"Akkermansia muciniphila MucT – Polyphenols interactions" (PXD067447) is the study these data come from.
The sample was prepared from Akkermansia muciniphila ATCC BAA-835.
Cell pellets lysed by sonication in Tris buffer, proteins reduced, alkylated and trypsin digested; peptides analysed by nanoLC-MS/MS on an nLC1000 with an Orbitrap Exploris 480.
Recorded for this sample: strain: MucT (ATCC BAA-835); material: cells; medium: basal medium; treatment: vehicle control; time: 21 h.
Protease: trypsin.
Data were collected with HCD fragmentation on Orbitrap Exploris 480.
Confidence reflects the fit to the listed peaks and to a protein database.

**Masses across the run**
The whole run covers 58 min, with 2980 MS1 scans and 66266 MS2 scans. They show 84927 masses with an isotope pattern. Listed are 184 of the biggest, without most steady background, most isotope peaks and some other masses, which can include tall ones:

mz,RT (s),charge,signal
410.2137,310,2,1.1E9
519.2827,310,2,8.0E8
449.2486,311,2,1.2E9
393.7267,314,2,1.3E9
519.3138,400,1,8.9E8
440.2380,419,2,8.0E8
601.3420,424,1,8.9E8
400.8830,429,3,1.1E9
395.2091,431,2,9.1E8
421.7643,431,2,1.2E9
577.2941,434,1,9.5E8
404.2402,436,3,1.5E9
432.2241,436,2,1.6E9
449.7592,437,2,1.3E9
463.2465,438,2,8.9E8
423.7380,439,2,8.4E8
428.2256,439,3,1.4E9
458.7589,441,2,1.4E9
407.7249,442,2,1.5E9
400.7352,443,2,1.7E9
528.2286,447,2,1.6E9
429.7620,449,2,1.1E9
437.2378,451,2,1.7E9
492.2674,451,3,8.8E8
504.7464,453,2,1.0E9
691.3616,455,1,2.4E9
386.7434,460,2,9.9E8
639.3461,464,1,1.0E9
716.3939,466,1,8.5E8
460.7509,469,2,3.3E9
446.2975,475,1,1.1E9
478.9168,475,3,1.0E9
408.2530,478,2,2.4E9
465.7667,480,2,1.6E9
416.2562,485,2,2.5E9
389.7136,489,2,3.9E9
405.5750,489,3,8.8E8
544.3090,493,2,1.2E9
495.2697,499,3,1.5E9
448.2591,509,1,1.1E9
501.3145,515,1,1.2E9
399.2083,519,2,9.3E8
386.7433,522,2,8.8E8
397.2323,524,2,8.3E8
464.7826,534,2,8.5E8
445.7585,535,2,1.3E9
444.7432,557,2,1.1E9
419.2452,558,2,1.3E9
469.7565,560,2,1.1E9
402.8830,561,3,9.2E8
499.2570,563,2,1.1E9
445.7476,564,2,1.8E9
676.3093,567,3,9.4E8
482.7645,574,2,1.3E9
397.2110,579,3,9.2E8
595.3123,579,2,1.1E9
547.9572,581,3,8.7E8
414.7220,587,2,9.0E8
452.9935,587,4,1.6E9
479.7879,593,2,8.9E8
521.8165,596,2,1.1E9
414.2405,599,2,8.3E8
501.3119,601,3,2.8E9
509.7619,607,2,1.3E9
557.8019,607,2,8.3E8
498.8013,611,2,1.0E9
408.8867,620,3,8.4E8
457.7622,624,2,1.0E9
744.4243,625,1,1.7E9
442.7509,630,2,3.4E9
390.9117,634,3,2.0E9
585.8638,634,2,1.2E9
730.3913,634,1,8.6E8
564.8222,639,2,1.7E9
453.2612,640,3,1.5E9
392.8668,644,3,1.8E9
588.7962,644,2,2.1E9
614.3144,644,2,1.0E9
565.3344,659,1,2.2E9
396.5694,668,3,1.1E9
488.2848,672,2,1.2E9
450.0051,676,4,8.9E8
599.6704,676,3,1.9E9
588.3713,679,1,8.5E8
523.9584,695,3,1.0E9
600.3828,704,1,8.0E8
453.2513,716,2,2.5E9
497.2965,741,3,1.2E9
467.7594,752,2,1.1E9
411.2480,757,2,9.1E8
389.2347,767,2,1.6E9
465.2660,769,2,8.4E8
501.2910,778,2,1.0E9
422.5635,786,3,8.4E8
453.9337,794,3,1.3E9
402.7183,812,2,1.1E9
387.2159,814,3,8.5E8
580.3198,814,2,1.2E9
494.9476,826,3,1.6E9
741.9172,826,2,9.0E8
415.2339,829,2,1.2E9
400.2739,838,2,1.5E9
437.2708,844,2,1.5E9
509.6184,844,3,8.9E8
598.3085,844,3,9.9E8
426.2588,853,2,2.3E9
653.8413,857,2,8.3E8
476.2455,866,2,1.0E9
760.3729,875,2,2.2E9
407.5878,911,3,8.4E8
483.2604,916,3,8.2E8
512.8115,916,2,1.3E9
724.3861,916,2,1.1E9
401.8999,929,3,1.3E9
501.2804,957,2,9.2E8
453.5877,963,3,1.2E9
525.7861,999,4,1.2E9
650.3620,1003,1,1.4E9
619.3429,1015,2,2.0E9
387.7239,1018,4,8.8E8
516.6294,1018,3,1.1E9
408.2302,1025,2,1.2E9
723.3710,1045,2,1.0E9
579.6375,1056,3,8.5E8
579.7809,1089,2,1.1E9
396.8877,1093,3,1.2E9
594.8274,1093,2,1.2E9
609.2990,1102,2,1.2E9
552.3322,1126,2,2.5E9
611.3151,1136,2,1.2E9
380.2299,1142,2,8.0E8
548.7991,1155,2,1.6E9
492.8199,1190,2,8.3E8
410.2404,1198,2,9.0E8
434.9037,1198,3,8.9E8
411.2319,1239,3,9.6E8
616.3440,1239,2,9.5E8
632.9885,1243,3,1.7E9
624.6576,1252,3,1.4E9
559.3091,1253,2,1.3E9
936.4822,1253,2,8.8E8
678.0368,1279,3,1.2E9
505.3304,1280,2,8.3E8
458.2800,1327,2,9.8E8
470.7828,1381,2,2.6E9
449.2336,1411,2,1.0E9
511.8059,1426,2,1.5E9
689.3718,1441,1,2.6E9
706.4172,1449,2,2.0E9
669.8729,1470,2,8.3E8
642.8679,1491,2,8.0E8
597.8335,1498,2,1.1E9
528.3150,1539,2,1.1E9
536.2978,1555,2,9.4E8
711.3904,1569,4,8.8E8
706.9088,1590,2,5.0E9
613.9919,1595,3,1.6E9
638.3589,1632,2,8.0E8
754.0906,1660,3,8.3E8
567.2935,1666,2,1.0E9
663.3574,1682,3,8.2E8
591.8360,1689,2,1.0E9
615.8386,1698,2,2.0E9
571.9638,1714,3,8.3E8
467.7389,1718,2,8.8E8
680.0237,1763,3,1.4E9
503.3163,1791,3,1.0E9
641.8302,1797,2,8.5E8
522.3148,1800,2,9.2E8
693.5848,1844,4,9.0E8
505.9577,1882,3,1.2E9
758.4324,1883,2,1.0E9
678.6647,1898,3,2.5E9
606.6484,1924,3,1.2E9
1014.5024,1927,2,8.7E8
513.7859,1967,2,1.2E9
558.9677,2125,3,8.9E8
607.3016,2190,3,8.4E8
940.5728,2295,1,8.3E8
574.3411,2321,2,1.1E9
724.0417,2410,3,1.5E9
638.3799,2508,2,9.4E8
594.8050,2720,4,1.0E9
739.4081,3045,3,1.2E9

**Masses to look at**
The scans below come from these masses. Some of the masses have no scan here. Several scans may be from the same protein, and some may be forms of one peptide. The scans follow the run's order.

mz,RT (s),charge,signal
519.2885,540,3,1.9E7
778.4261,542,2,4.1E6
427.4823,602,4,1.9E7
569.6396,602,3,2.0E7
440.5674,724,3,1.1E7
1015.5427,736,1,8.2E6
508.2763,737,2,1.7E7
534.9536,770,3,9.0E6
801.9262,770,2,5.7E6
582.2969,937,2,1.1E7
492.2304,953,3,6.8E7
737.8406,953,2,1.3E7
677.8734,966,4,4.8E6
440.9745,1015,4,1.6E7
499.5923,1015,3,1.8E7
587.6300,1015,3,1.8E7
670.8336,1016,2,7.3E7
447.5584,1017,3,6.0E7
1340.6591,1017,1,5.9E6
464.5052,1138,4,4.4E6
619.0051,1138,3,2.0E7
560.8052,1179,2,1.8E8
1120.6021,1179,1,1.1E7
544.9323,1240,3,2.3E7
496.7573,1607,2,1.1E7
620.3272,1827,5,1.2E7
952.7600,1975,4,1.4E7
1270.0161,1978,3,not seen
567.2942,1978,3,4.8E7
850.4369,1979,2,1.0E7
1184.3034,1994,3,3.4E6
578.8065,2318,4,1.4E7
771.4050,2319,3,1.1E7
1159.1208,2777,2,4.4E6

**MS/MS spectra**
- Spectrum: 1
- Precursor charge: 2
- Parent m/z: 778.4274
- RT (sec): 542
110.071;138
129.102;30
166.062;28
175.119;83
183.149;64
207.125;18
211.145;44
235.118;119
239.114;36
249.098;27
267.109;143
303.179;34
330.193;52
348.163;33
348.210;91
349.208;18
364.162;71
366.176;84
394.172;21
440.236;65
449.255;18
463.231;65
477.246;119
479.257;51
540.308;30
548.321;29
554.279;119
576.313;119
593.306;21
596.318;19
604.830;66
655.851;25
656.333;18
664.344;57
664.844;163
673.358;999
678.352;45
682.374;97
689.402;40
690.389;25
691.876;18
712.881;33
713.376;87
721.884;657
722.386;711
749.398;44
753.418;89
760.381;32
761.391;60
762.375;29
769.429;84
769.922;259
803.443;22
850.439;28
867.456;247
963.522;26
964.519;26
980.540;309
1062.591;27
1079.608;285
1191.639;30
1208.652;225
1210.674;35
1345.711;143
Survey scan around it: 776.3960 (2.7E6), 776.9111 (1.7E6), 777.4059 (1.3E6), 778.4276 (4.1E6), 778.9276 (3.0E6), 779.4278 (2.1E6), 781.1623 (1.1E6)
Top hit: IPHEVLNAKNHQR
Estimated confidence: firm
Fragment assignments:
- imm(H), 110.071
- y1, 175.119
- a2, 183.149
- int(PH-CO), 207.125
- b2, 211.145
- int(PH), 235.118
- int(HE-CO), 239.114
- int(HE-H2O), 249.098
- int(HE), 267.109
- y2, 303.179
- b3-H2O, 330.193
- int(PHE), 364.162
- int(HEV), 366.176
- y3, 440.236
- a4, 449.255
- int(PHEV), 463.231
- b4, 477.246
- y9++, 540.308
- a5, 548.321
- y4, 554.279
- b5, 576.313
- y10-NH3++, 596.318
- y10++, 604.830
- y11-NH3++, 664.844
- y11++, 673.358
- y5, 682.374
- b6, 689.402
- y12-H2O++, 712.881
- y12-NH3++, 713.376
- y12++, 721.884
- y12++ iso1, 722.386
- y6, 753.418
- prec-H2O++, 769.429
- prec-NH3++, 769.922
- b7, 803.443
- y7, 867.456
- y8-NH3, 963.522
- y8-NH3 iso1, 964.519
- y8, 980.540
- y9-NH3, 1062.591
- y9, 1079.608
- y10, 1208.652
- y11, 1345.711

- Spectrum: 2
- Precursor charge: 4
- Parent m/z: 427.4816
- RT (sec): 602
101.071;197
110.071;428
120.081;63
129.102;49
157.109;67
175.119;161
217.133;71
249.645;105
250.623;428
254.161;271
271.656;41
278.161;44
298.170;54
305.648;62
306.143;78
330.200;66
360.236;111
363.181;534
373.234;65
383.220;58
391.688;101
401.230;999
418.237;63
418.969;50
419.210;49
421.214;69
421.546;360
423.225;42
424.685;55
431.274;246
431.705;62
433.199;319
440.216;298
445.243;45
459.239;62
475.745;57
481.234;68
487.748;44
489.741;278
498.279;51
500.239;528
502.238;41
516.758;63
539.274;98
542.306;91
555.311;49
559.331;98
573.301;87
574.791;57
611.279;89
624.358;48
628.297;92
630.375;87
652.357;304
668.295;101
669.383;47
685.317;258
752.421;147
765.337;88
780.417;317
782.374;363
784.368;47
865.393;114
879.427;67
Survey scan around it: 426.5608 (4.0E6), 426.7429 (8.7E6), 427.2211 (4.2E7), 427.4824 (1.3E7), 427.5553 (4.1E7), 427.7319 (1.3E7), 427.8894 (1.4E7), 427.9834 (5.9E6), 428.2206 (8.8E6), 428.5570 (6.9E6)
Top hit: NHQREAEIVAQAGKR
Estimated confidence: firm
Fragment assignments:
- imm(Q), 101.071
- imm(H), 110.071
- y1-H2O, 157.109
- y1, 175.119
- y5-NH3++, 271.656
- y3, 360.236
- prec-NH3++++, 423.225
- b7-NH3++, 424.685
- y4, 431.274
- b7++, 433.199
- b8-NH3++, 481.234
- b8++, 489.741
- b9++, 539.274
- y5-NH3, 542.306
- y5, 559.331
- b10++, 574.791
- y6, 630.375
- b7, 865.393
Probable second peptide in the scan: RPFPPGQHGMR/3 at m/z 427.22, with b2 254.161, y3 363.181, b3 401.230, b4 498.279, y4 500.239, y5 628.297, b6 652.357, y6 685.317, b7 780.417, y7 782.374, y8 879.427

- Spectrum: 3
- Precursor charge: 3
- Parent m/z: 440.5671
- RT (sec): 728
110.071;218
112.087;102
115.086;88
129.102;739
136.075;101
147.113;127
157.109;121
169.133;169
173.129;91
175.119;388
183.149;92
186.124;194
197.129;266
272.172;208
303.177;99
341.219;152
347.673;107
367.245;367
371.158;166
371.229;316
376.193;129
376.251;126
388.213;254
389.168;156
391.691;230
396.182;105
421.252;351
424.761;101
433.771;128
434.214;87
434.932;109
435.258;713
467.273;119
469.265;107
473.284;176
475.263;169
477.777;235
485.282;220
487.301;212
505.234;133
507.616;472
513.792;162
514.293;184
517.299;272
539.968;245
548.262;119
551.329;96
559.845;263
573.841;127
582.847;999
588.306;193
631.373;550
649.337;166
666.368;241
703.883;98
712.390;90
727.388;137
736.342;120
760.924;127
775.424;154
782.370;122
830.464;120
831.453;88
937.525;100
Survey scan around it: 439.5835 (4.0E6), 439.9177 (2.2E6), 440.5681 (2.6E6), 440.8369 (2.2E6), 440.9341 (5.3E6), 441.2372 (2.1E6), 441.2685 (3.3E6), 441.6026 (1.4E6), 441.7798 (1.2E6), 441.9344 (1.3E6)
Top hit: RGAVTVSTNMAGR
Estimated confidence: good
Fragment assignments:
- imm(R-NH3), 112.087
- y1-H2O, 157.109
- y1, 175.119
- y3, 303.177
- y4, 434.214
- b5-H2O, 467.273
- b5, 485.282
- y5, 548.262
- y7, 736.342

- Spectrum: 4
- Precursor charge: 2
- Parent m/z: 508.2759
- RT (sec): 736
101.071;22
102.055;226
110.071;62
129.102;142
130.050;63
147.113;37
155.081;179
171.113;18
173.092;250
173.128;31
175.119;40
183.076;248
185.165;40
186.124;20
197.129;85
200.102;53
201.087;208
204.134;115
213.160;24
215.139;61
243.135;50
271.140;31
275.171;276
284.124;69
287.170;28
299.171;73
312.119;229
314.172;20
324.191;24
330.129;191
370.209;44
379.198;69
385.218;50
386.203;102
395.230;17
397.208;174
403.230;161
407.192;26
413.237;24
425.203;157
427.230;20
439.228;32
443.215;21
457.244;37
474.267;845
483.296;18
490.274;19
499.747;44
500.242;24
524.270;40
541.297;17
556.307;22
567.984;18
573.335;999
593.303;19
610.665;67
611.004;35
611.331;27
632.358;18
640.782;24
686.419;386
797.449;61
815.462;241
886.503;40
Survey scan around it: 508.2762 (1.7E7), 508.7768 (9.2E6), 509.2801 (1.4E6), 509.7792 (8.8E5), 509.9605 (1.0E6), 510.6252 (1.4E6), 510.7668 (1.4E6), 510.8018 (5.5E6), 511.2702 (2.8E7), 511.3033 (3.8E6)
Top hit: EAEIVAQAGK
Estimated confidence: firm
Fragment assignments:
- imm(Q), 101.071
- a1, 102.055
- y1-H2O, 129.102
- y1, 147.113
- int(VA), 171.113
- a2, 173.092
- b2-H2O, 183.076
- int(IV-CO), 185.165
- y2-H2O, 186.124
- int(AQ), 200.102
- b2, 201.087
- y2, 204.134
- int(IV), 213.160
- int(EI-CO), 215.139
- int(EI), 243.135
- int(AQA), 271.140
- y3, 275.171
- y6++, 287.170
- int(VAQ), 299.171
- b3-H2O, 312.119
- int(AEI), 314.172
- b3, 330.129
- int(VAQA), 370.209
- y4-H2O, 385.218
- y4-NH3, 386.203
- y4, 403.230
- int(AEIV), 413.237
- b4-H2O, 425.203
- b4, 443.215
- y5-NH3, 457.244
- y5, 474.267
- b5-H2O, 524.270
- y6-NH3, 556.307
- y6, 573.335
- y7, 686.419
- y8-H2O, 797.449
- y8, 815.462
- y9, 886.503

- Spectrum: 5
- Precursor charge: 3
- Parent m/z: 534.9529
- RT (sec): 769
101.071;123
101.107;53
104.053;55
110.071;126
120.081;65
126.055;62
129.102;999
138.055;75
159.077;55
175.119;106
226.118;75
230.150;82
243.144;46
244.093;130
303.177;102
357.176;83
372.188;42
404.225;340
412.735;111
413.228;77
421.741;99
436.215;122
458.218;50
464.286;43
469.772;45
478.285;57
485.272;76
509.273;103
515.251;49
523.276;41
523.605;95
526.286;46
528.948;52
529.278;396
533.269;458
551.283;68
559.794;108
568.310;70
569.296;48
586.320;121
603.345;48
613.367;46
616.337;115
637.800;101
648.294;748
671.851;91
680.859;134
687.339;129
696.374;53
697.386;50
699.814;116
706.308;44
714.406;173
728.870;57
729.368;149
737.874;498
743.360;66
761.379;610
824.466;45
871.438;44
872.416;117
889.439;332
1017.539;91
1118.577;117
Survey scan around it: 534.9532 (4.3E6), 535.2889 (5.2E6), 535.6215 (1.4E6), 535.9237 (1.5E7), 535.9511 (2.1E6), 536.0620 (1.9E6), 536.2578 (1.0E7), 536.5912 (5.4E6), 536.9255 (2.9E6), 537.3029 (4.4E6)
Top hit: KNELTKQLDETGAR
Estimated confidence: firm
Fragment assignments:
- imm(Q), 101.071
- a1, 101.107
- int(TG), 159.077
- y1, 175.119
- b2-NH3, 226.118
- int(TK), 230.150
- b2, 243.144
- int(NE), 244.093
- y3, 303.177
- int(NEL), 357.176
- b3, 372.188
- y4, 404.225
- b7-H2O++, 412.735
- b7-NH3++, 413.228
- b7++, 421.741
- y8-H2O++, 436.215
- b8-NH3++, 469.772
- b8++, 478.285
- b4, 485.272
- y9++, 509.273
- prec-H2O+++, 528.948
- prec-NH3+++, 529.278
- y5, 533.269
- y10-NH3++, 551.283
- y10++, 559.794
- b5-H2O, 568.310
- b5-NH3, 569.296
- b5, 586.320
- y11++, 616.337
- y6, 648.294
- y12-H2O++, 671.851
- y12++, 680.859
- b6-NH3, 697.386
- y13-H2O++, 728.870
- y13-NH3++, 729.368
- y13++, 737.874
- y7, 761.379
- b7-H2O, 824.466
- y8-NH3, 872.416
- y8, 889.439
- y9, 1017.539
- y10, 1118.577

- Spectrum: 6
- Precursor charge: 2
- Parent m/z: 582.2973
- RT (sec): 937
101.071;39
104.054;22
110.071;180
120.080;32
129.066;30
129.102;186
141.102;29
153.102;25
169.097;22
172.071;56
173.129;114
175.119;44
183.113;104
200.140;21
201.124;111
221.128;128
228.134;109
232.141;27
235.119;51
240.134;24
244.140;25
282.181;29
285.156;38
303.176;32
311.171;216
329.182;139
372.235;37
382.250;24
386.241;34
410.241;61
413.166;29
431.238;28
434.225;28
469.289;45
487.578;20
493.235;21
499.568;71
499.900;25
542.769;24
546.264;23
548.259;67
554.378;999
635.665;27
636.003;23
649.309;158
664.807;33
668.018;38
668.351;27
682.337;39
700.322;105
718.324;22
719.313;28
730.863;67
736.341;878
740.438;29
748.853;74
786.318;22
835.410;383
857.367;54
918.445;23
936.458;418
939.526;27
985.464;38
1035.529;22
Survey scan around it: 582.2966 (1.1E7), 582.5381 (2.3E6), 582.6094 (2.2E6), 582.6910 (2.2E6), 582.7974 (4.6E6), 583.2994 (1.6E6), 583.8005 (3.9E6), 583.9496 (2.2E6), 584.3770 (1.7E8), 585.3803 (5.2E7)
Against scan 3, this peptide measures about 156.10 Da lighter. Shared peaks include scan 3's y1, y3, y5 and y7. Shifted by that mass: that scan's b5 to 329.182 (b4 here).
Top hit: GAVTVSTNMAGR
Estimated confidence: firm
Fragment assignments:
- a2, 101.071
- imm(M), 104.054
- b2, 129.066
- int(VT-CO), 173.129
- y1, 175.119
- int(VT-H2O), 183.113
- a3, 200.140
- int(VT), 201.124
- b3, 228.134
- y2, 232.141
- y3, 303.176
- b4-H2O, 311.171
- b4, 329.182
- b5-H2O, 410.241
- y5, 548.259
- y6, 649.309
- y7-H2O, 718.324
- y7-NH3, 719.313
- y7, 736.341
- y8, 835.410
- y9-H2O, 918.445
- y9, 936.458
- y10, 1035.529

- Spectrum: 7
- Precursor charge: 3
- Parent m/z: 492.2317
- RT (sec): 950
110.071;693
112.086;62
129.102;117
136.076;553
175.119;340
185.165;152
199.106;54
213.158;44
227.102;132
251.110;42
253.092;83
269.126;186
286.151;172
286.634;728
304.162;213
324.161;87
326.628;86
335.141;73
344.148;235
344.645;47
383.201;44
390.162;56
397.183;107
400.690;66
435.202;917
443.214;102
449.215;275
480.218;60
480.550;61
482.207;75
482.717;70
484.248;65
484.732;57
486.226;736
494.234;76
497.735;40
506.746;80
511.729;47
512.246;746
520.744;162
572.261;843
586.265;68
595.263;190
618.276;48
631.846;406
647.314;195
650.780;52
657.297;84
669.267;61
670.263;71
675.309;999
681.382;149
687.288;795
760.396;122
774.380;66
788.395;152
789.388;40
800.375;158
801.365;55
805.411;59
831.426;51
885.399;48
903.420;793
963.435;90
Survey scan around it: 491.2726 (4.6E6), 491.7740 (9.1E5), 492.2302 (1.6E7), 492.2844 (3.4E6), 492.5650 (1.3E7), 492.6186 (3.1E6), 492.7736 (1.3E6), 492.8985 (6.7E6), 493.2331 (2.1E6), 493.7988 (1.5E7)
Top hit: ERPEYLDHMER
Estimated confidence: firm
Fragment assignments:
- imm(H), 110.071
- imm(R-NH3), 112.086
- imm(Y), 136.076
- y1, 175.119
- int(PE-CO), 199.106
- int(PE), 227.102
- int(DH), 253.092
- b2-NH3, 269.126
- b2, 286.151
- y4++, 286.634
- y2, 304.162
- y5-H2O++, 335.141
- y5++, 344.148
- b3, 383.201
- y9+++, 397.183
- y6++, 400.690
- y3, 435.202
- y10+++, 449.215
- a4, 484.248
- prec-H2O+++, 486.226
- b4-H2O, 494.234
- b4, 512.246
- b8++, 520.744
- y4, 572.261
- b9++, 586.265
- y9++, 595.263
- int(PEYLD), 618.276
- a5, 647.314
- b10++, 650.780
- b5-H2O, 657.297
- y5-NH3, 670.263
- b5, 675.309
- y5, 687.288
- a6, 760.396
- b6, 788.395
- y6, 800.375
- b7, 903.420
- y7, 963.435

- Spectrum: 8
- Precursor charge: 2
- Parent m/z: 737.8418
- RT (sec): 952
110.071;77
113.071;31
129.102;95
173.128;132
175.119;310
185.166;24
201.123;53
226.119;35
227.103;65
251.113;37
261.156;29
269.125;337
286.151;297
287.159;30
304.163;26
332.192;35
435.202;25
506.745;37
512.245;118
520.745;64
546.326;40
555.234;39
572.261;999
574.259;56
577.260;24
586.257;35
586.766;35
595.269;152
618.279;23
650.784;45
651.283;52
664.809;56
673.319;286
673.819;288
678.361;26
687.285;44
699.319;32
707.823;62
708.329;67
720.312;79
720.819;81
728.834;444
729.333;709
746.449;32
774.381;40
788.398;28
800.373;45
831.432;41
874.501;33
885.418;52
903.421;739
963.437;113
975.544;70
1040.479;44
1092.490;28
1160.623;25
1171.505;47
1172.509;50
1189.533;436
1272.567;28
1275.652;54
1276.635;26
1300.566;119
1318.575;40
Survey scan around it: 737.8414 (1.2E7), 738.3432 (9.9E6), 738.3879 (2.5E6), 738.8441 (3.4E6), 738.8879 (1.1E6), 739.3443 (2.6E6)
The same neutral mass as scan 7, at another charge and at about the same time. The peaks in common include scan 7's y1, y2, y3, y4, y5, y6, y7 and y9++.
Top hit: ERPEYLDHMER
Estimated confidence: firm
Fragment assignments:
- imm(H), 110.071
- y1, 175.119
- int(PE), 227.103
- b2-NH3, 269.125
- b2, 286.151
- y2, 304.163
- y3, 435.202
- b4, 512.245
- b8++, 520.745
- y4-NH3, 555.234
- y4, 572.261
- b9-H2O++, 577.260
- b9++, 586.257
- y9++, 595.269
- int(PEYLD), 618.279
- b10++, 650.784
- b10++ iso1, 651.283
- y10-NH3++, 664.809
- y10++, 673.319
- y10++ iso1, 673.819
- y5, 687.285
- prec-H2O++, 728.834
- prec-NH3++, 729.333
- b6, 788.398
- y6, 800.373
- b7-H2O, 885.418
- b7, 903.421
- y7, 963.437
- b8, 1040.479
- y8, 1092.490
- y9-NH3, 1172.509
- y9, 1189.533
- a10, 1272.567
- b10, 1300.566
Probable second peptide in the scan: TVDNATQTVTIANK/2 at m/z 738.39, with b2 201.123, y2 261.156, y3 332.192, y5 546.326, y8 874.501, y9 975.544, y11 1160.623, y12 1275.652

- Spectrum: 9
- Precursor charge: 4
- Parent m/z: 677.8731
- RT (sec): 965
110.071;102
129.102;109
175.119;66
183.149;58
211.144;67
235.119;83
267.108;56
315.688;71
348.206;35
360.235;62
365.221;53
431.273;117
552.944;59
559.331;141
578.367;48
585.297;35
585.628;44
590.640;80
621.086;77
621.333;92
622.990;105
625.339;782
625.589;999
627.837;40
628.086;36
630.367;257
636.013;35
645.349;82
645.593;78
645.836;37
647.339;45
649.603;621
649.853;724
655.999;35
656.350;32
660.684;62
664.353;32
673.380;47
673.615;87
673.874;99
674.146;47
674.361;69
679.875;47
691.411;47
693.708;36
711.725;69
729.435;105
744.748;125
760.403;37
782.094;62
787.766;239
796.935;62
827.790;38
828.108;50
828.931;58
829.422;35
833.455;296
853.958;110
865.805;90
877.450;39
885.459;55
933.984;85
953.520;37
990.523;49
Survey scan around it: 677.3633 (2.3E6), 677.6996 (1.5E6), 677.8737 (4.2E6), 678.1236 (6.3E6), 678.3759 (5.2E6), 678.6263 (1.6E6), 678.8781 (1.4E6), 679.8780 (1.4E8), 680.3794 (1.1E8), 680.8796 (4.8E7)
Against scan 2, the neutral mass is about 1001.57 Da heavier. Recurring here: that scan's y1, y3, y4, y5 and y6. Moved by the same mass, divided by the ion's charge: scan 2's b7++ to 933.984 (b16++ here), b8++ to 990.523 (b17++ here).
Top hit: IPHEVLNAKNHQREAEIVAQAGKR
Estimated confidence: firm
Fragment assignments:
- imm(H), 110.071
- y1, 175.119
- a2, 183.149
- b2, 211.144
- y6++, 315.688
- b3, 348.206
- y3, 360.235
- y7++, 365.221
- y4, 431.273
- y5, 559.331
- b16+++, 622.990
- y22++++, 625.339
- y22++++ iso1, 625.589
- y6, 630.367
- y17+++, 636.013
- y23++++, 649.603
- y23++++ iso1, 649.853
- b17+++, 660.684
- prec-NH3++++, 673.615
- b18+++, 693.708
- y19+++, 711.725
- y7, 729.435
- y20+++, 744.748
- y21+++, 787.766
- y14++, 796.935
- y22+++, 833.455
- y15++, 853.958
- y23+++, 865.805
- b16++, 933.984
- y17++, 953.520
- b17++, 990.523

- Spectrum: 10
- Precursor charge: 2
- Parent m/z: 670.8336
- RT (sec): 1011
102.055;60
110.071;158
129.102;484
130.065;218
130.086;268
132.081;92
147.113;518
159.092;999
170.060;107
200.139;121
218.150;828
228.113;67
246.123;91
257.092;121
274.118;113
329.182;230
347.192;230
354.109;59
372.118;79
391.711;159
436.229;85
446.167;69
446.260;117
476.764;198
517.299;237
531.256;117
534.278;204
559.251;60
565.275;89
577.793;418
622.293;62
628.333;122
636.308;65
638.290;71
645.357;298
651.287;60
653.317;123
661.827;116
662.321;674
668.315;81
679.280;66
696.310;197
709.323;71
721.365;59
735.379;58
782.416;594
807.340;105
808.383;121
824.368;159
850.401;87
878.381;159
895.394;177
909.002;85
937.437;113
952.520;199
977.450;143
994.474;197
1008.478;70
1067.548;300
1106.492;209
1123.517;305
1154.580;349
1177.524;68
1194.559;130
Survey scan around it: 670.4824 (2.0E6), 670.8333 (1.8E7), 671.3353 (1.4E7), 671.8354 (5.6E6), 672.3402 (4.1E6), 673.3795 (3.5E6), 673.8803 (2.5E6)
Top hit: WSDGLHQAVEAK
Estimated confidence: firm
Fragment assignments:
- imm(E), 102.055
- imm(H), 110.071
- y1-H2O, 129.102
- y1-NH3, 130.086
- y1, 147.113
- imm(W), 159.092
- y2-H2O, 200.139
- y2, 218.150
- a2, 246.123
- b2, 274.118
- y3-H2O, 329.182
- y3, 347.192
- y7++, 391.711
- int(GLHQ), 436.229
- b4, 446.167
- y4, 446.260
- y9++, 476.764
- y5, 517.299
- a5, 531.256
- y10++, 534.278
- b5, 559.251
- y11++, 577.793
- y6-NH3, 628.333
- y6, 645.357
- prec-H2O++, 661.827
- prec-NH3++, 662.321
- a6, 668.315
- b6, 696.310
- y7, 782.416
- b7-NH3, 807.340
- b7, 824.368
- b8-NH3, 878.381
- y9, 952.520
- b9-NH3, 977.450
- b9, 994.474
- y10, 1067.548
- b10-NH3, 1106.492
- b10, 1123.517
- y11, 1154.580
- b11-NH3, 1177.524
- b11, 1194.559

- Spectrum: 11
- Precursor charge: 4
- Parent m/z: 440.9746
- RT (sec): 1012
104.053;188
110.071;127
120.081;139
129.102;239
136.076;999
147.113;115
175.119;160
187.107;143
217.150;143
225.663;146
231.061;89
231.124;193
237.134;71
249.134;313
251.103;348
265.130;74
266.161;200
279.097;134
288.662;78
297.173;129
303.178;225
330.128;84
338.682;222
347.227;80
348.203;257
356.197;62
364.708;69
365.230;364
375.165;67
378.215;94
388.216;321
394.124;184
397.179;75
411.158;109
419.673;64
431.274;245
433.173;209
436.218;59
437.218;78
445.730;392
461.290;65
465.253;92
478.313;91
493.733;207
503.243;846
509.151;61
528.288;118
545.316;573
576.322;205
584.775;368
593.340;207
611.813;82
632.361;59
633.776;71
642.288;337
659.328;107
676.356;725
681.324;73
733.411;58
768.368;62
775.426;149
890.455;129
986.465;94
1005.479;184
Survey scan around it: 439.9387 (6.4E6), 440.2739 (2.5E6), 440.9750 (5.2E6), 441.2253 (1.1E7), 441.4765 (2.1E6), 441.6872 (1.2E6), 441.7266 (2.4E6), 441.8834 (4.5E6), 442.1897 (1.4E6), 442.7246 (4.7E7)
Top hit: KHVLDYDDVMNKQR
Estimated confidence: firm
Fragment assignments:
- imm(M), 104.053
- imm(H), 110.071
- imm(Y), 136.076
- y1, 175.119
- int(DD), 231.061
- int(HV), 237.134
- b2-NH3, 249.134
- int(DY-CO), 251.103
- b2, 266.161
- int(DY), 279.097
- b5-NH3++, 288.662
- b5++, 297.173
- y2, 303.178
- int(DDV), 330.128
- y5++, 338.682
- b3-NH3, 348.203
- b3, 365.230
- y6++, 388.216
- int(DYD), 394.124
- y3, 431.274
- b7++, 436.218
- y7-NH3++, 437.218
- y7++, 445.730
- b4-NH3, 461.290
- b4, 478.313
- b8++, 493.733
- y8++, 503.243
- int(DYDD), 509.151
- y4-NH3, 528.288
- y4, 545.316
- y9++, 584.775
- b5, 593.340
- y10-NH3++, 633.776
- y10++, 642.288
- y5-NH3, 659.328
- y5, 676.356
- y6, 775.426
- y7, 890.455
- b8, 986.465
- y8, 1005.479

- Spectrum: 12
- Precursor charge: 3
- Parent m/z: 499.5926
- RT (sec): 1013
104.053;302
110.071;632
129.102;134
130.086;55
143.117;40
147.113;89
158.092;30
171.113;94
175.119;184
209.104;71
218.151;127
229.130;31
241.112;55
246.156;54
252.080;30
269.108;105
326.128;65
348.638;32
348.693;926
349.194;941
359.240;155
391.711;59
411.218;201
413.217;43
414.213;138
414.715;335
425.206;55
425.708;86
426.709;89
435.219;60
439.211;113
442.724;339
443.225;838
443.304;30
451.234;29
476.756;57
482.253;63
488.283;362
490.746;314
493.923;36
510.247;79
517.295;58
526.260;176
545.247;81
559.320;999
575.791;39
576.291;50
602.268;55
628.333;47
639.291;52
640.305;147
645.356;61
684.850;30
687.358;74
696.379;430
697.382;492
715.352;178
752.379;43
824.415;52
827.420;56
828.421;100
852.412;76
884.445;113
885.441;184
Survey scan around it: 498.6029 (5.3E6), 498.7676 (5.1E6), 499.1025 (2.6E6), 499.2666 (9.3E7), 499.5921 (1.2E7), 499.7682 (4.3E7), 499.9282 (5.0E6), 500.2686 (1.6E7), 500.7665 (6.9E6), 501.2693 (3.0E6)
Against scan 10, the neutral mass is about 156.10 Da heavier. Recurring here: scan 10's y1, y2, y5, y6 and y7++. Moved by the same mass: scan 10's b4 to 602.268 (b5 here), b5 to 715.352 (b6 here), b6 to 852.412 (b7 here).
Top hit: RWSDGLHQAVEAK
Estimated confidence: firm
Fragment assignments:
- imm(H), 110.071
- y1-H2O, 129.102
- y1-NH3, 130.086
- y1, 147.113
- y2, 218.151
- y7++, 391.711
- b7++, 426.709
- y5, 517.295
- b9++, 526.260
- b4, 545.247
- b10++, 575.791
- b10++ iso1, 576.291
- b5, 602.268
- y6-NH3, 628.333
- y6, 645.356
- a6, 687.358
- b6, 715.352
- a7, 824.415
- b7, 852.412

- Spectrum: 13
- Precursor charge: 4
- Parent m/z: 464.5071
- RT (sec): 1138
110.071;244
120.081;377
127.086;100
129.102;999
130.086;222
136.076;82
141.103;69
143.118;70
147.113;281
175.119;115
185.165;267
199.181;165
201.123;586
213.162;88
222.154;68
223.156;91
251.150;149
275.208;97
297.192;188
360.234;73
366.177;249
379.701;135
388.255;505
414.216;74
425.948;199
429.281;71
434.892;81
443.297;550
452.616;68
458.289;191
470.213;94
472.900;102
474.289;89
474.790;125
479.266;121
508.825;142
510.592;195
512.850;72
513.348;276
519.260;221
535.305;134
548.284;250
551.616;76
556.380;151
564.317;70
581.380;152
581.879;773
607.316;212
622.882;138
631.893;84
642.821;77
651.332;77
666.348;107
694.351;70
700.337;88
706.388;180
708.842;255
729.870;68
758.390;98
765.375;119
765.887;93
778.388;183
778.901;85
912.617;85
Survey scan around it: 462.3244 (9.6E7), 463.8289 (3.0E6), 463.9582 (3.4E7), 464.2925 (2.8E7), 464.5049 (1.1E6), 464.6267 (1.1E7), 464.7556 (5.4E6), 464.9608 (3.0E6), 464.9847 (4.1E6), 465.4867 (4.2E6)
Top hit: VIIIDQNTGREMPGRR
Estimated confidence: good
Fragment assignments:
- y3+++, 130.086
- y1, 175.119
- a2, 185.165
- b2, 213.162
- y12+++, 472.900
- y13+++, 510.592
- y14+++, 548.284
- y11-NH3++, 642.821
- y11++, 651.332
- y12-NH3++, 700.337
- y12++, 708.842
- y13++, 765.375
Probable second peptide in the scan: DIHIQVKLPAKK/3 at m/z 463.96, with y1 147.113, y2 275.208, b3 366.177, y4 443.297, y5 556.380, b5 607.316, b6 706.388

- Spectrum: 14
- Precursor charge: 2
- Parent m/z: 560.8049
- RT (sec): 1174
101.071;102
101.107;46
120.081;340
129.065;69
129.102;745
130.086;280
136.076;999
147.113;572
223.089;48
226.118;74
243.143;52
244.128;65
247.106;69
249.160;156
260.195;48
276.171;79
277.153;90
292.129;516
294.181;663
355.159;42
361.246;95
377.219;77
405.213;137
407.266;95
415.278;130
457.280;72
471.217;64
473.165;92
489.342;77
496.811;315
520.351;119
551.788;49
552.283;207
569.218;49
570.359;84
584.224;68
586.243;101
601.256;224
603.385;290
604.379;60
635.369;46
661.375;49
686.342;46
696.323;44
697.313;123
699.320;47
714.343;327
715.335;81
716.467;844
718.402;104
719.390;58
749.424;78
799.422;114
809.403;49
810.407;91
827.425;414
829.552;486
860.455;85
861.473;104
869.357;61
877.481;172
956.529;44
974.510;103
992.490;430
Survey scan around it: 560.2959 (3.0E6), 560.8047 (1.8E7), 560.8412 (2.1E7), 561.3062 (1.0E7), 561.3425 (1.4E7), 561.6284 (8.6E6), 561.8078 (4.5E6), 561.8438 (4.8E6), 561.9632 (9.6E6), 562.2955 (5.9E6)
Top hit: KDQNDLIFK
Estimated confidence: firm
Fragment assignments:
- imm(Q), 101.071
- a1, 101.107
- imm(F), 120.081
- y1-H2O, 129.102
- y1-NH3, 130.086
- y1, 147.113
- b2-H2O, 226.118
- b2, 244.128
- y2-H2O, 276.171
- y2-NH3, 277.153
- b5-H2O++, 292.129
- y2, 294.181
- b3-NH3, 355.159
- b7-H2O++, 405.213
- y3, 407.266
- int(QNDL), 471.217
- int(DQND), 473.165
- y4, 520.351
- prec-H2O++, 551.788
- prec-NH3++, 552.283
- b5-NH3, 584.224
- b5, 601.256
- y5, 635.369
- a6, 686.342
- b6-H2O, 696.323
- b6-NH3, 697.313
- b6, 714.343
- y6, 749.424
- b7-H2O, 809.403
- b7-NH3, 810.407
- b7, 827.425
- y7-NH3, 860.455
- y7, 877.481
- b8, 974.510
- y8, 992.490
Probable second peptide in the scan: GAYLLNKTLK/2 at m/z 560.84, with b2 129.065, y2 260.195, y3 361.246, y4 489.342, y5 603.385, y6 716.467, y7 829.552

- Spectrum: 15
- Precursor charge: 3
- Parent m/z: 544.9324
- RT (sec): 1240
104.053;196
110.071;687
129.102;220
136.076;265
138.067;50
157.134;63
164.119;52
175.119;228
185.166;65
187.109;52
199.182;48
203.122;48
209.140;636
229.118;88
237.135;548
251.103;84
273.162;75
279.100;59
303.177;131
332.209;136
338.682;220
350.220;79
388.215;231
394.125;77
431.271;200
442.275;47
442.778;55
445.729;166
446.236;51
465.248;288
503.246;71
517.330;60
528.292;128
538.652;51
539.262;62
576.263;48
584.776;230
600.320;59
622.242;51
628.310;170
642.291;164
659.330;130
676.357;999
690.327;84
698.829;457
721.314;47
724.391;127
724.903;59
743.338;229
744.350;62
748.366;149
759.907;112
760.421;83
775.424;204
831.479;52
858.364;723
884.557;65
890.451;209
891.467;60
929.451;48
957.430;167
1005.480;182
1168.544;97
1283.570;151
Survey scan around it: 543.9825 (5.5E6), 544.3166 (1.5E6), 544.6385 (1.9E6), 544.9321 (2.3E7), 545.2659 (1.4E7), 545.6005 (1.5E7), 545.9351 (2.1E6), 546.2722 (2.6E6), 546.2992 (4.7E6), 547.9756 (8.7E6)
Relative to scan 11, the neutral mass is about 128.09 Da lighter. Shared peaks include scan 11's y6, y6++, y7, y7++, y8, y8++, y9++ and y10++. Moved by the same mass: that scan's b3 to 237.135 (b2 here), b4 to 350.220 (b3 here), b5 to 465.248 (b4 here), b8 to 858.364 (b7 here).
Top hit: HVLDYDDVMNKQR
Estimated confidence: firm
Fragment assignments:
- imm(M), 104.053
- imm(H), 110.071
- imm(Y), 136.076
- y1, 175.119
- a2, 209.140
- int(LD), 229.118
- b2, 237.135
- int(DY-CO), 251.103
- y4++, 273.162
- int(DY), 279.100
- y2, 303.177
- b3-H2O, 332.209
- y5++, 338.682
- b3, 350.220
- y6++, 388.215
- int(DYD), 394.125
- y3, 431.271
- y7++, 445.729
- b4, 465.248
- y8++, 503.246
- y4-NH3, 528.292
- prec-NH3+++, 539.262
- y9-NH3++, 576.263
- y9++, 584.776
- b5, 628.310
- y10++, 642.291
- y5-NH3, 659.330
- y5, 676.357
- y11++, 698.829
- b6, 743.338
- y12++, 748.366
- y6, 775.424
- b7, 858.364
- y7, 890.451
- b8, 957.430
- y8, 1005.480
- y9, 1168.544
- y10, 1283.570

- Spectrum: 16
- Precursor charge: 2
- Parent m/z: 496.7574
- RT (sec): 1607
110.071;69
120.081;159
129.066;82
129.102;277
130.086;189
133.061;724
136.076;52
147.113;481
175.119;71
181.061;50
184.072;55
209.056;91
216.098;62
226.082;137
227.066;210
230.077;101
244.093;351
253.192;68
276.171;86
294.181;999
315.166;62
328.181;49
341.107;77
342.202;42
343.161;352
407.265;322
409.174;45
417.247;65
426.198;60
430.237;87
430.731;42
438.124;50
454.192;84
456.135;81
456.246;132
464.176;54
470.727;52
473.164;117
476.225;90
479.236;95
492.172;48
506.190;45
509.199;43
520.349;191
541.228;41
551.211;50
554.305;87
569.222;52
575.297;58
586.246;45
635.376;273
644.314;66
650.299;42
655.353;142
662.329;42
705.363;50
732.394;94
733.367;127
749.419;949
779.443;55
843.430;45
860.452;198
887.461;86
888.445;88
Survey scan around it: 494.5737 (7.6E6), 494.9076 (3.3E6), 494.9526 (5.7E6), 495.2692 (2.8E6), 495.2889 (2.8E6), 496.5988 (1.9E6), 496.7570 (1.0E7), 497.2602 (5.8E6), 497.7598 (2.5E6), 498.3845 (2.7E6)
Against scan 14, this peptide measures about 128.09 Da lighter. Recurring here: that scan's y1, y2, y3, y4, y5 and y6. Shifted by that mass: that scan's b5 to 473.164 (b4 here), b6 to 586.246 (b5 here).
Top hit: DQNDLIFK
Estimated confidence: firm
Fragment assignments:
- imm(F), 120.081
- y1-H2O, 129.102
- y1-NH3, 130.086
- y1, 147.113
- a2, 216.098
- b2-H2O, 226.082
- b2-NH3, 227.066
- int(ND), 230.077
- b2, 244.093
- y2-H2O, 276.171
- y2, 294.181
- b3-NH3, 341.107
- int(DLI), 342.202
- int(NDL), 343.161
- y3, 407.265
- y7-H2O++, 430.237
- y7-NH3++, 430.731
- b4-NH3, 456.135
- int(NDLI), 456.246
- b4, 473.164
- y4, 520.349
- b5-NH3, 569.222
- b5, 586.246
- y5, 635.376
- y6-NH3, 732.394
- y6, 749.419
- y7-NH3, 860.452

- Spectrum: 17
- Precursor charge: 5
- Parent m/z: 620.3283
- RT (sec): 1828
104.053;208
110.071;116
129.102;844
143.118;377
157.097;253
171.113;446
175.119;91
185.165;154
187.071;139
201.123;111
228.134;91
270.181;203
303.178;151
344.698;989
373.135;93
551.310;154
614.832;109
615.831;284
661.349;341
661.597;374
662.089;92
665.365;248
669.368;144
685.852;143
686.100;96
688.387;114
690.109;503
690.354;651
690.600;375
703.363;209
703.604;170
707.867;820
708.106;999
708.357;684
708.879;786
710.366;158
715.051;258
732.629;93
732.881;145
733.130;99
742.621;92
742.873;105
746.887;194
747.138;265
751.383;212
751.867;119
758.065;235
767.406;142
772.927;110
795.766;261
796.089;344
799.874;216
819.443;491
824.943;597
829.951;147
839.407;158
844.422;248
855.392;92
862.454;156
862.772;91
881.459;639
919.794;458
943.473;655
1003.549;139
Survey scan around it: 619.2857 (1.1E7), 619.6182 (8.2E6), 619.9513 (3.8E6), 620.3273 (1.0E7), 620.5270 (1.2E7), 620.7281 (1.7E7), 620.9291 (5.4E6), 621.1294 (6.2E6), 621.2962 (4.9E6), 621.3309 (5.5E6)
Top hit: LGVADGEALEHSFLNKSVESAQKRVEQR
Estimated confidence: firm
Fragment assignments:
- imm(H), 110.071
- a2, 143.118
- b2, 171.113
- y1, 175.119
- int(GVA), 228.134
- b3, 270.181
- y2, 303.178
- int(ADGE), 373.135
- y9++, 551.310
- y10++, 615.831
- y11++, 665.365
- y17+++, 669.368
- y12++, 708.879
- y18+++, 715.051
- y19+++, 758.065
- y13++, 772.927
- y20+++, 795.766
- y21+++, 819.443
- y14++, 829.951
- y22+++, 862.454
- y23+++, 881.459
- y24+++, 919.794
- y25+++, 943.473
- y17++, 1003.549

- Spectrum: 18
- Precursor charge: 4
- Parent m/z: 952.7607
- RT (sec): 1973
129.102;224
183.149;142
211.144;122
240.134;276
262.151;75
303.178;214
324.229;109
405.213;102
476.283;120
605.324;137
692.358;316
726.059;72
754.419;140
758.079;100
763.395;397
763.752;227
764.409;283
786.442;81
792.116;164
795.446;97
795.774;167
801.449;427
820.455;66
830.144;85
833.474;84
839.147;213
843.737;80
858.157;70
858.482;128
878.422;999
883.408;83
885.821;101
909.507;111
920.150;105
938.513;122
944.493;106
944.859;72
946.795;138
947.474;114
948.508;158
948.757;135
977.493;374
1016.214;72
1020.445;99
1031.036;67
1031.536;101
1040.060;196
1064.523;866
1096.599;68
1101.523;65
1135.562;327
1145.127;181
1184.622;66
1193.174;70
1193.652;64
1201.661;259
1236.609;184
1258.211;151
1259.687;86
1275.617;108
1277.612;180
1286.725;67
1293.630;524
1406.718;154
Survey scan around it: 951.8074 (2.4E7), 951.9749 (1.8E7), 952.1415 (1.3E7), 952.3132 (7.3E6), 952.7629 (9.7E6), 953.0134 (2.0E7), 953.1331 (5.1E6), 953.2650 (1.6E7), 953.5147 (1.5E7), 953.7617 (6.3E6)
Top hit: EKFNAVVNKIQELHDKGQPILIGTASVDASETLSR
Estimated confidence: good
Fragment assignments:
- int(PI-CO), 183.149
- int(PI), 211.144
- b2-H2O, 240.134
- y2, 262.151
- int(PIL), 324.229
- b3, 405.213
- y4, 476.283
- y5, 605.324
- y6, 692.358
- b19+++, 726.059
- y7, 763.395
- b20+++, 763.752
- b21+++, 801.449
- b22+++, 839.147
- b23+++, 858.157
- y8, 878.422
- b16-H2O++, 938.513
- prec-NH3++++, 948.508
- prec-NH3++++ iso1, 948.757
- y9, 977.493
- b18-H2O++, 1031.036
- b18-NH3++, 1031.536
- b18++, 1040.060
- y10, 1064.523
- y11, 1135.562
- b20++, 1145.127
- b21++, 1201.661
- y12, 1236.609
- b22++, 1258.211
- y13-H2O, 1275.617
- b23++, 1286.725
- y13, 1293.630
- y14, 1406.718

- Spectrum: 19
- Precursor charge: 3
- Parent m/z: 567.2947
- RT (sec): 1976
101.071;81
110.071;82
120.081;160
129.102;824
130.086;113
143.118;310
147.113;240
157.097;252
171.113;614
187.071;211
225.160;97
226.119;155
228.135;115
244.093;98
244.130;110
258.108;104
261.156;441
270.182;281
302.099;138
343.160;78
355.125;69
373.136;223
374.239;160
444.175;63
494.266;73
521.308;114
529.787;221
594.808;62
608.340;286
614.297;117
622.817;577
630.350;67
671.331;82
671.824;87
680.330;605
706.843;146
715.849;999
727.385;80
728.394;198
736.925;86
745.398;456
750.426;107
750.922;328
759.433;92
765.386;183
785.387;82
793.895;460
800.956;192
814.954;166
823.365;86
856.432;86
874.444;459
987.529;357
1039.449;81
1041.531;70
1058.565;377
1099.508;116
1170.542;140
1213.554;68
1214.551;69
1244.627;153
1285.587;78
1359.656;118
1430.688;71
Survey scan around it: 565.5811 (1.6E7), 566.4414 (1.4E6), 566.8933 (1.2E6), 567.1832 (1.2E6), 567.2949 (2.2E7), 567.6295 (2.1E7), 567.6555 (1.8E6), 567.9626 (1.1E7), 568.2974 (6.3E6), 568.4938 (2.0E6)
Top hit: LGVADGEALEHSFLNK
Estimated confidence: firm
Fragment assignments:
- imm(H), 110.071
- imm(F), 120.081
- y1-H2O, 129.102
- y1-NH3, 130.086
- a2, 143.118
- y1, 147.113
- int(GV), 157.097
- b2, 171.113
- int(AD), 187.071
- int(LN), 228.135
- int(ADG), 244.093
- y2-NH3, 244.130
- int(GEA), 258.108
- y2, 261.156
- b3, 270.182
- int(DGE), 302.099
- int(GVAD), 343.160
- int(ADGE), 373.136
- y3, 374.239
- y8++, 494.266
- y4, 521.308
- y9++, 529.787
- y5, 608.340
- y11++, 622.817
- y12-H2O++, 671.331
- y12-NH3++, 671.824
- y12++, 680.330
- y13-H2O++, 706.843
- y13++, 715.849
- y6-H2O, 727.385
- y6, 745.398
- y14++, 765.386
- y15-NH3++, 785.387
- y15++, 793.895
- y7-H2O, 856.432
- y7, 874.444
- y8, 987.529
- y9-NH3, 1041.531
- y9, 1058.565
- y11, 1244.627
- y12, 1359.656
- y13, 1430.688

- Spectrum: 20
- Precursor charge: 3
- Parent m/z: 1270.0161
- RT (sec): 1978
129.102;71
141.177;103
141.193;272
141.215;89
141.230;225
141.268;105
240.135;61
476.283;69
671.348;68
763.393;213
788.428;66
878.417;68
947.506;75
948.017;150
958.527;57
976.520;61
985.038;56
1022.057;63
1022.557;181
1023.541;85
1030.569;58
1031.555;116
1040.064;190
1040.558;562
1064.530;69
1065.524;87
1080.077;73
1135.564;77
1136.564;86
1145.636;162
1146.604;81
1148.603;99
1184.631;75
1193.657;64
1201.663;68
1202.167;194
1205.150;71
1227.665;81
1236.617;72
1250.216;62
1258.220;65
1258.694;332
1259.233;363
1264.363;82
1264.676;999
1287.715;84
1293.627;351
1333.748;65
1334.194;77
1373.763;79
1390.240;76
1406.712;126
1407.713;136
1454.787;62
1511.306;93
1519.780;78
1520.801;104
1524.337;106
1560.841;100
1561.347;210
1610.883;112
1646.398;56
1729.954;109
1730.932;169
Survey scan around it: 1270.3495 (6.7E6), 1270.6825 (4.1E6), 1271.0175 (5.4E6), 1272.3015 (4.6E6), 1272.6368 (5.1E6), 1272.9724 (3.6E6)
The same neutral mass as scan 18, in a different charge state and at about the same time. Recurring here: that scan's y4, y7, y8, y10, y11, y12, y13 and y14.
Top hit: EKFNAVVNKIQELHDKGQPILIGTASVDASETLSR
Estimated confidence: good
Fragment assignments:
- b2-H2O, 240.135
- y4, 476.283
- b6-H2O, 671.348
- y7, 763.393
- b7, 788.428
- y8, 878.417
- b16++, 947.506
- y20++, 1022.057
- b9, 1030.569
- b18-NH3++, 1031.555
- b18++, 1040.064
- y10, 1064.530
- b19-NH3++, 1080.077
- y11, 1135.564
- y11 iso1, 1136.564
- b21++, 1201.663
- y12, 1236.617
- b22++, 1258.220
- y13, 1293.627
- y14, 1406.712
- y14 iso1, 1407.713
- y15, 1519.780
- y17, 1729.954

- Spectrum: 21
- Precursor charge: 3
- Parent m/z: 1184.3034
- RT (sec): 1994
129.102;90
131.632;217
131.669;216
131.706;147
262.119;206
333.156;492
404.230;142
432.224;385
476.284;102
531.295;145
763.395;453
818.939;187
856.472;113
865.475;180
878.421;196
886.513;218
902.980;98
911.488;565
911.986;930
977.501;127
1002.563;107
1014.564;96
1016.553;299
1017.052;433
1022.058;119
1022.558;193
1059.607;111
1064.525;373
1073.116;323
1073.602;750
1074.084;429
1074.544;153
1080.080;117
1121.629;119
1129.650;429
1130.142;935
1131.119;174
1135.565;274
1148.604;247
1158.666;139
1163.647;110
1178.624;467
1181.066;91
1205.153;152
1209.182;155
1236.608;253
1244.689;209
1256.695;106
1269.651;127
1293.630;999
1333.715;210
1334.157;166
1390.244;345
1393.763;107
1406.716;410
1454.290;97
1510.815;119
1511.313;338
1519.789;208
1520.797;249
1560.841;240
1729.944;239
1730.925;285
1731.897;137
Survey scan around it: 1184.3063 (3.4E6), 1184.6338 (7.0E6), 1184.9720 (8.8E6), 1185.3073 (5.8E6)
Against scan 18, the neutral mass is about 257.13 Da lighter. The peaks in common include scan 18's y7, y8, y9, y10, y11, y12, y13 and y14. Shifted by that mass, divided by the ion's charge: that scan's b18++ to 911.488 (b16++ here), b20++ to 1016.553 (b18++ here), b22++ to 1129.650 (b20++ here).
Top hit: FNAVVNKIQELHDKGQPILIGTASVDASETLSR
Estimated confidence: firm
Fragment assignments:
- b2, 262.119
- b3, 333.156
- a4, 404.230
- b4, 432.224
- y4, 476.284
- b5, 531.295
- y7, 763.395
- b14++, 818.939
- y17-H2O++, 856.472
- y17++, 865.475
- y8, 878.421
- b8, 886.513
- b16-NH3++, 902.980
- b16++, 911.488
- b16++ iso1, 911.986
- y9, 977.501
- b9, 1014.564
- b18++, 1016.553
- b18++ iso1, 1017.052
- y20++, 1022.058
- y20++ iso1, 1022.558
- y10, 1064.525
- b20++, 1129.650
- y11, 1135.565
- prec-NH3+++, 1178.624
- y12, 1236.608
- b11, 1256.695
- y13, 1293.630
- b12, 1393.763
- y14, 1406.716
- y28++, 1510.815
- y28++ iso1, 1511.313
- y15, 1519.789
- y15 iso1, 1520.797
- y17, 1729.944

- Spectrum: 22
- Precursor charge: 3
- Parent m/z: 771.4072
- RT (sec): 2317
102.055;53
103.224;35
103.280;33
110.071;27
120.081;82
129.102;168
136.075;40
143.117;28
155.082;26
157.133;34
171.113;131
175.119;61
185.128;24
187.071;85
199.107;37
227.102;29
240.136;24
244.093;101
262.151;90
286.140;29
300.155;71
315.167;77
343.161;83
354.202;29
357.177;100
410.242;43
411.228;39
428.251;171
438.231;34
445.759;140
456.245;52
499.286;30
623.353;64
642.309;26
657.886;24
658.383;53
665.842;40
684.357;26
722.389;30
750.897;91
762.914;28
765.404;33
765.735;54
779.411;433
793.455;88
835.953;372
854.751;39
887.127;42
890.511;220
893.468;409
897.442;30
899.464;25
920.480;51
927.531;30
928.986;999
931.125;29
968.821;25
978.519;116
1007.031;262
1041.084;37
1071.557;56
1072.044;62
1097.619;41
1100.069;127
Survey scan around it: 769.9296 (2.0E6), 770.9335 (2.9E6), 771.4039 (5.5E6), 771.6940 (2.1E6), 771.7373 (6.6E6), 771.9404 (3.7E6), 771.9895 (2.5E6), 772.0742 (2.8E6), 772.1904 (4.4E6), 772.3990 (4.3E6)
Top hit: LGEGVADLGGLFVLGTERHESR
Estimated confidence: firm
Fragment assignments:
- imm(E), 102.055
- imm(H), 110.071
- imm(F), 120.081
- a2, 143.117
- b2, 171.113
- y1, 175.119
- int(GE), 187.071
- int(GEG), 244.093
- y2, 262.151
- int(EGV), 286.140
- b3, 300.155
- int(GEGV), 343.161
- b4, 357.177
- a5, 428.251
- b5-H2O, 438.231
- b5, 456.245
- b7, 642.309
- y11++, 665.842
- y5, 684.357
- y12++, 722.389
- y13++, 750.897
- prec-H2O+++, 765.404
- prec-NH3+++, 765.735
- y14++, 779.411
- y15++, 835.953
- y16++, 893.468
- y17-NH3++, 920.480
- y17++, 928.986
- y18++, 978.519
- y19++, 1007.031
- y20++, 1071.557
- y21++, 1100.069

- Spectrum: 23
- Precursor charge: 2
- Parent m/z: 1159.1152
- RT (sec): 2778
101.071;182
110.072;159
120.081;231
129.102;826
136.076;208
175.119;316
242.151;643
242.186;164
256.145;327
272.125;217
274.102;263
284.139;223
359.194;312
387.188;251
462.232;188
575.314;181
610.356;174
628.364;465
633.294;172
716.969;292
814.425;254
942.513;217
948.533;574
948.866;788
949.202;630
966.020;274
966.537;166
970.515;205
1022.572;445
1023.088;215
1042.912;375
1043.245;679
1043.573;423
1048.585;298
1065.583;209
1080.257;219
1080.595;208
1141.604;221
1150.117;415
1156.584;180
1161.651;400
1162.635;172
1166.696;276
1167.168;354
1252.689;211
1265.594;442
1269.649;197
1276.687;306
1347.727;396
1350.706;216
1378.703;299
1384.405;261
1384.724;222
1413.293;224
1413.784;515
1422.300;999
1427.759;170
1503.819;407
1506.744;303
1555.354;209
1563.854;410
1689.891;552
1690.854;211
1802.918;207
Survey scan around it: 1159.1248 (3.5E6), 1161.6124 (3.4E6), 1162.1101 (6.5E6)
Top hit: GTDIKLGEGVADLGGLFVLGTER
Estimated confidence: good
Fragment assignments:
- imm(F), 120.081
- y1, 175.119
- b3, 274.102
- a4, 359.194
- b4, 387.188
- y4, 462.232
- y5, 575.314
- b6-H2O, 610.356
- b6, 628.364
- b8, 814.425
- y19++, 966.020
- b10, 970.515
- y20++, 1022.572
- y10, 1048.585
- prec-H2O++, 1150.117
- b12, 1156.584
- y11, 1161.651
- b13, 1269.649
- y12, 1276.687
- y13, 1347.727
- y15, 1503.819
- y17, 1689.891

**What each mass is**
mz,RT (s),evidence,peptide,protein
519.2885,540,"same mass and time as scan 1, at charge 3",IPHEVLNAKNHQR,secA
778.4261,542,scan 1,IPHEVLNAKNHQR,secA
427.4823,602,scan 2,NHQREAEIVAQAGKR,secA
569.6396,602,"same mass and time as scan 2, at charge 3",NHQREAEIVAQAGKR,secA
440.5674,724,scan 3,RGAVTVSTNMAGR,secA
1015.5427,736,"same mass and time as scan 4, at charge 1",EAEIVAQAGK,secA
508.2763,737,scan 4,EAEIVAQAGK,secA
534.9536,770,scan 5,KNELTKQLDETGAR,secA
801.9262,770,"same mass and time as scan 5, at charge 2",KNELTKQLDETGAR,secA
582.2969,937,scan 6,GAVTVSTNMAGR,secA
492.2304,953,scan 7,ERPEYLDHMER,secA
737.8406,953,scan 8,ERPEYLDHMER,secA
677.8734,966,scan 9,IPHEVLNAKNHQREAEIVAQAGKR,secA
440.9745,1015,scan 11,KHVLDYDDVMNKQR,secA
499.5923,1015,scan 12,RWSDGLHQAVEAK,secA
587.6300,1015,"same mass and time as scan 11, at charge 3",KHVLDYDDVMNKQR,secA
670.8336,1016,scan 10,WSDGLHQAVEAK,secA
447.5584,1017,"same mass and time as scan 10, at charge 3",WSDGLHQAVEAK,secA
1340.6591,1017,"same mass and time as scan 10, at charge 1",WSDGLHQAVEAK,secA
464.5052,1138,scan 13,VIIIDQNTGREMPGRR,secA
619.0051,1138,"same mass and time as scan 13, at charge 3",VIIIDQNTGREMPGRR,secA
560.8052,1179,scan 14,KDQNDLIFK,secA
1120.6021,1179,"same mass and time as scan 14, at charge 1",KDQNDLIFK,secA
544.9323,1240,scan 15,HVLDYDDVMNKQR,secA
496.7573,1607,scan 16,DQNDLIFK,secA
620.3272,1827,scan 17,LGVADGEALEHSFLNKSVESAQKRVEQR,secA
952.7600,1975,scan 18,EKFNAVVNKIQELHDKGQPILIGTASVDASETLSR,secA
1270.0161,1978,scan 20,EKFNAVVNKIQELHDKGQPILIGTASVDASETLSR,secA
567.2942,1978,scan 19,LGVADGEALEHSFLNK,secA
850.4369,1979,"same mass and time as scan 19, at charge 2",LGVADGEALEHSFLNK,secA
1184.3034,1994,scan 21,FNAVVNKIQELHDKGQPILIGTASVDASETLSR,secA
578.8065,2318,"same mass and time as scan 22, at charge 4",LGEGVADLGGLFVLGTERHESR,secA
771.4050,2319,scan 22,LGEGVADLGGLFVLGTERHESR,secA
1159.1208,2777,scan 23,GTDIKLGEGVADLGGLFVLGTER,secA

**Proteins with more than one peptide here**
- Scans 1, 2, 3, 4, 5, 6, 7, 8, 9, 10, 11, 12, 13, 14, 15, 16, 17, 18, 19, 20, 21, 22 and 23: 21 peptides of Protein translocase subunit SecA (secA, B2UPV6). These scans cover residues 466-479, 506-533, 594-602, 606-640, 647-709, 755-782, 788-801 and 896-906 of its 1117 residues.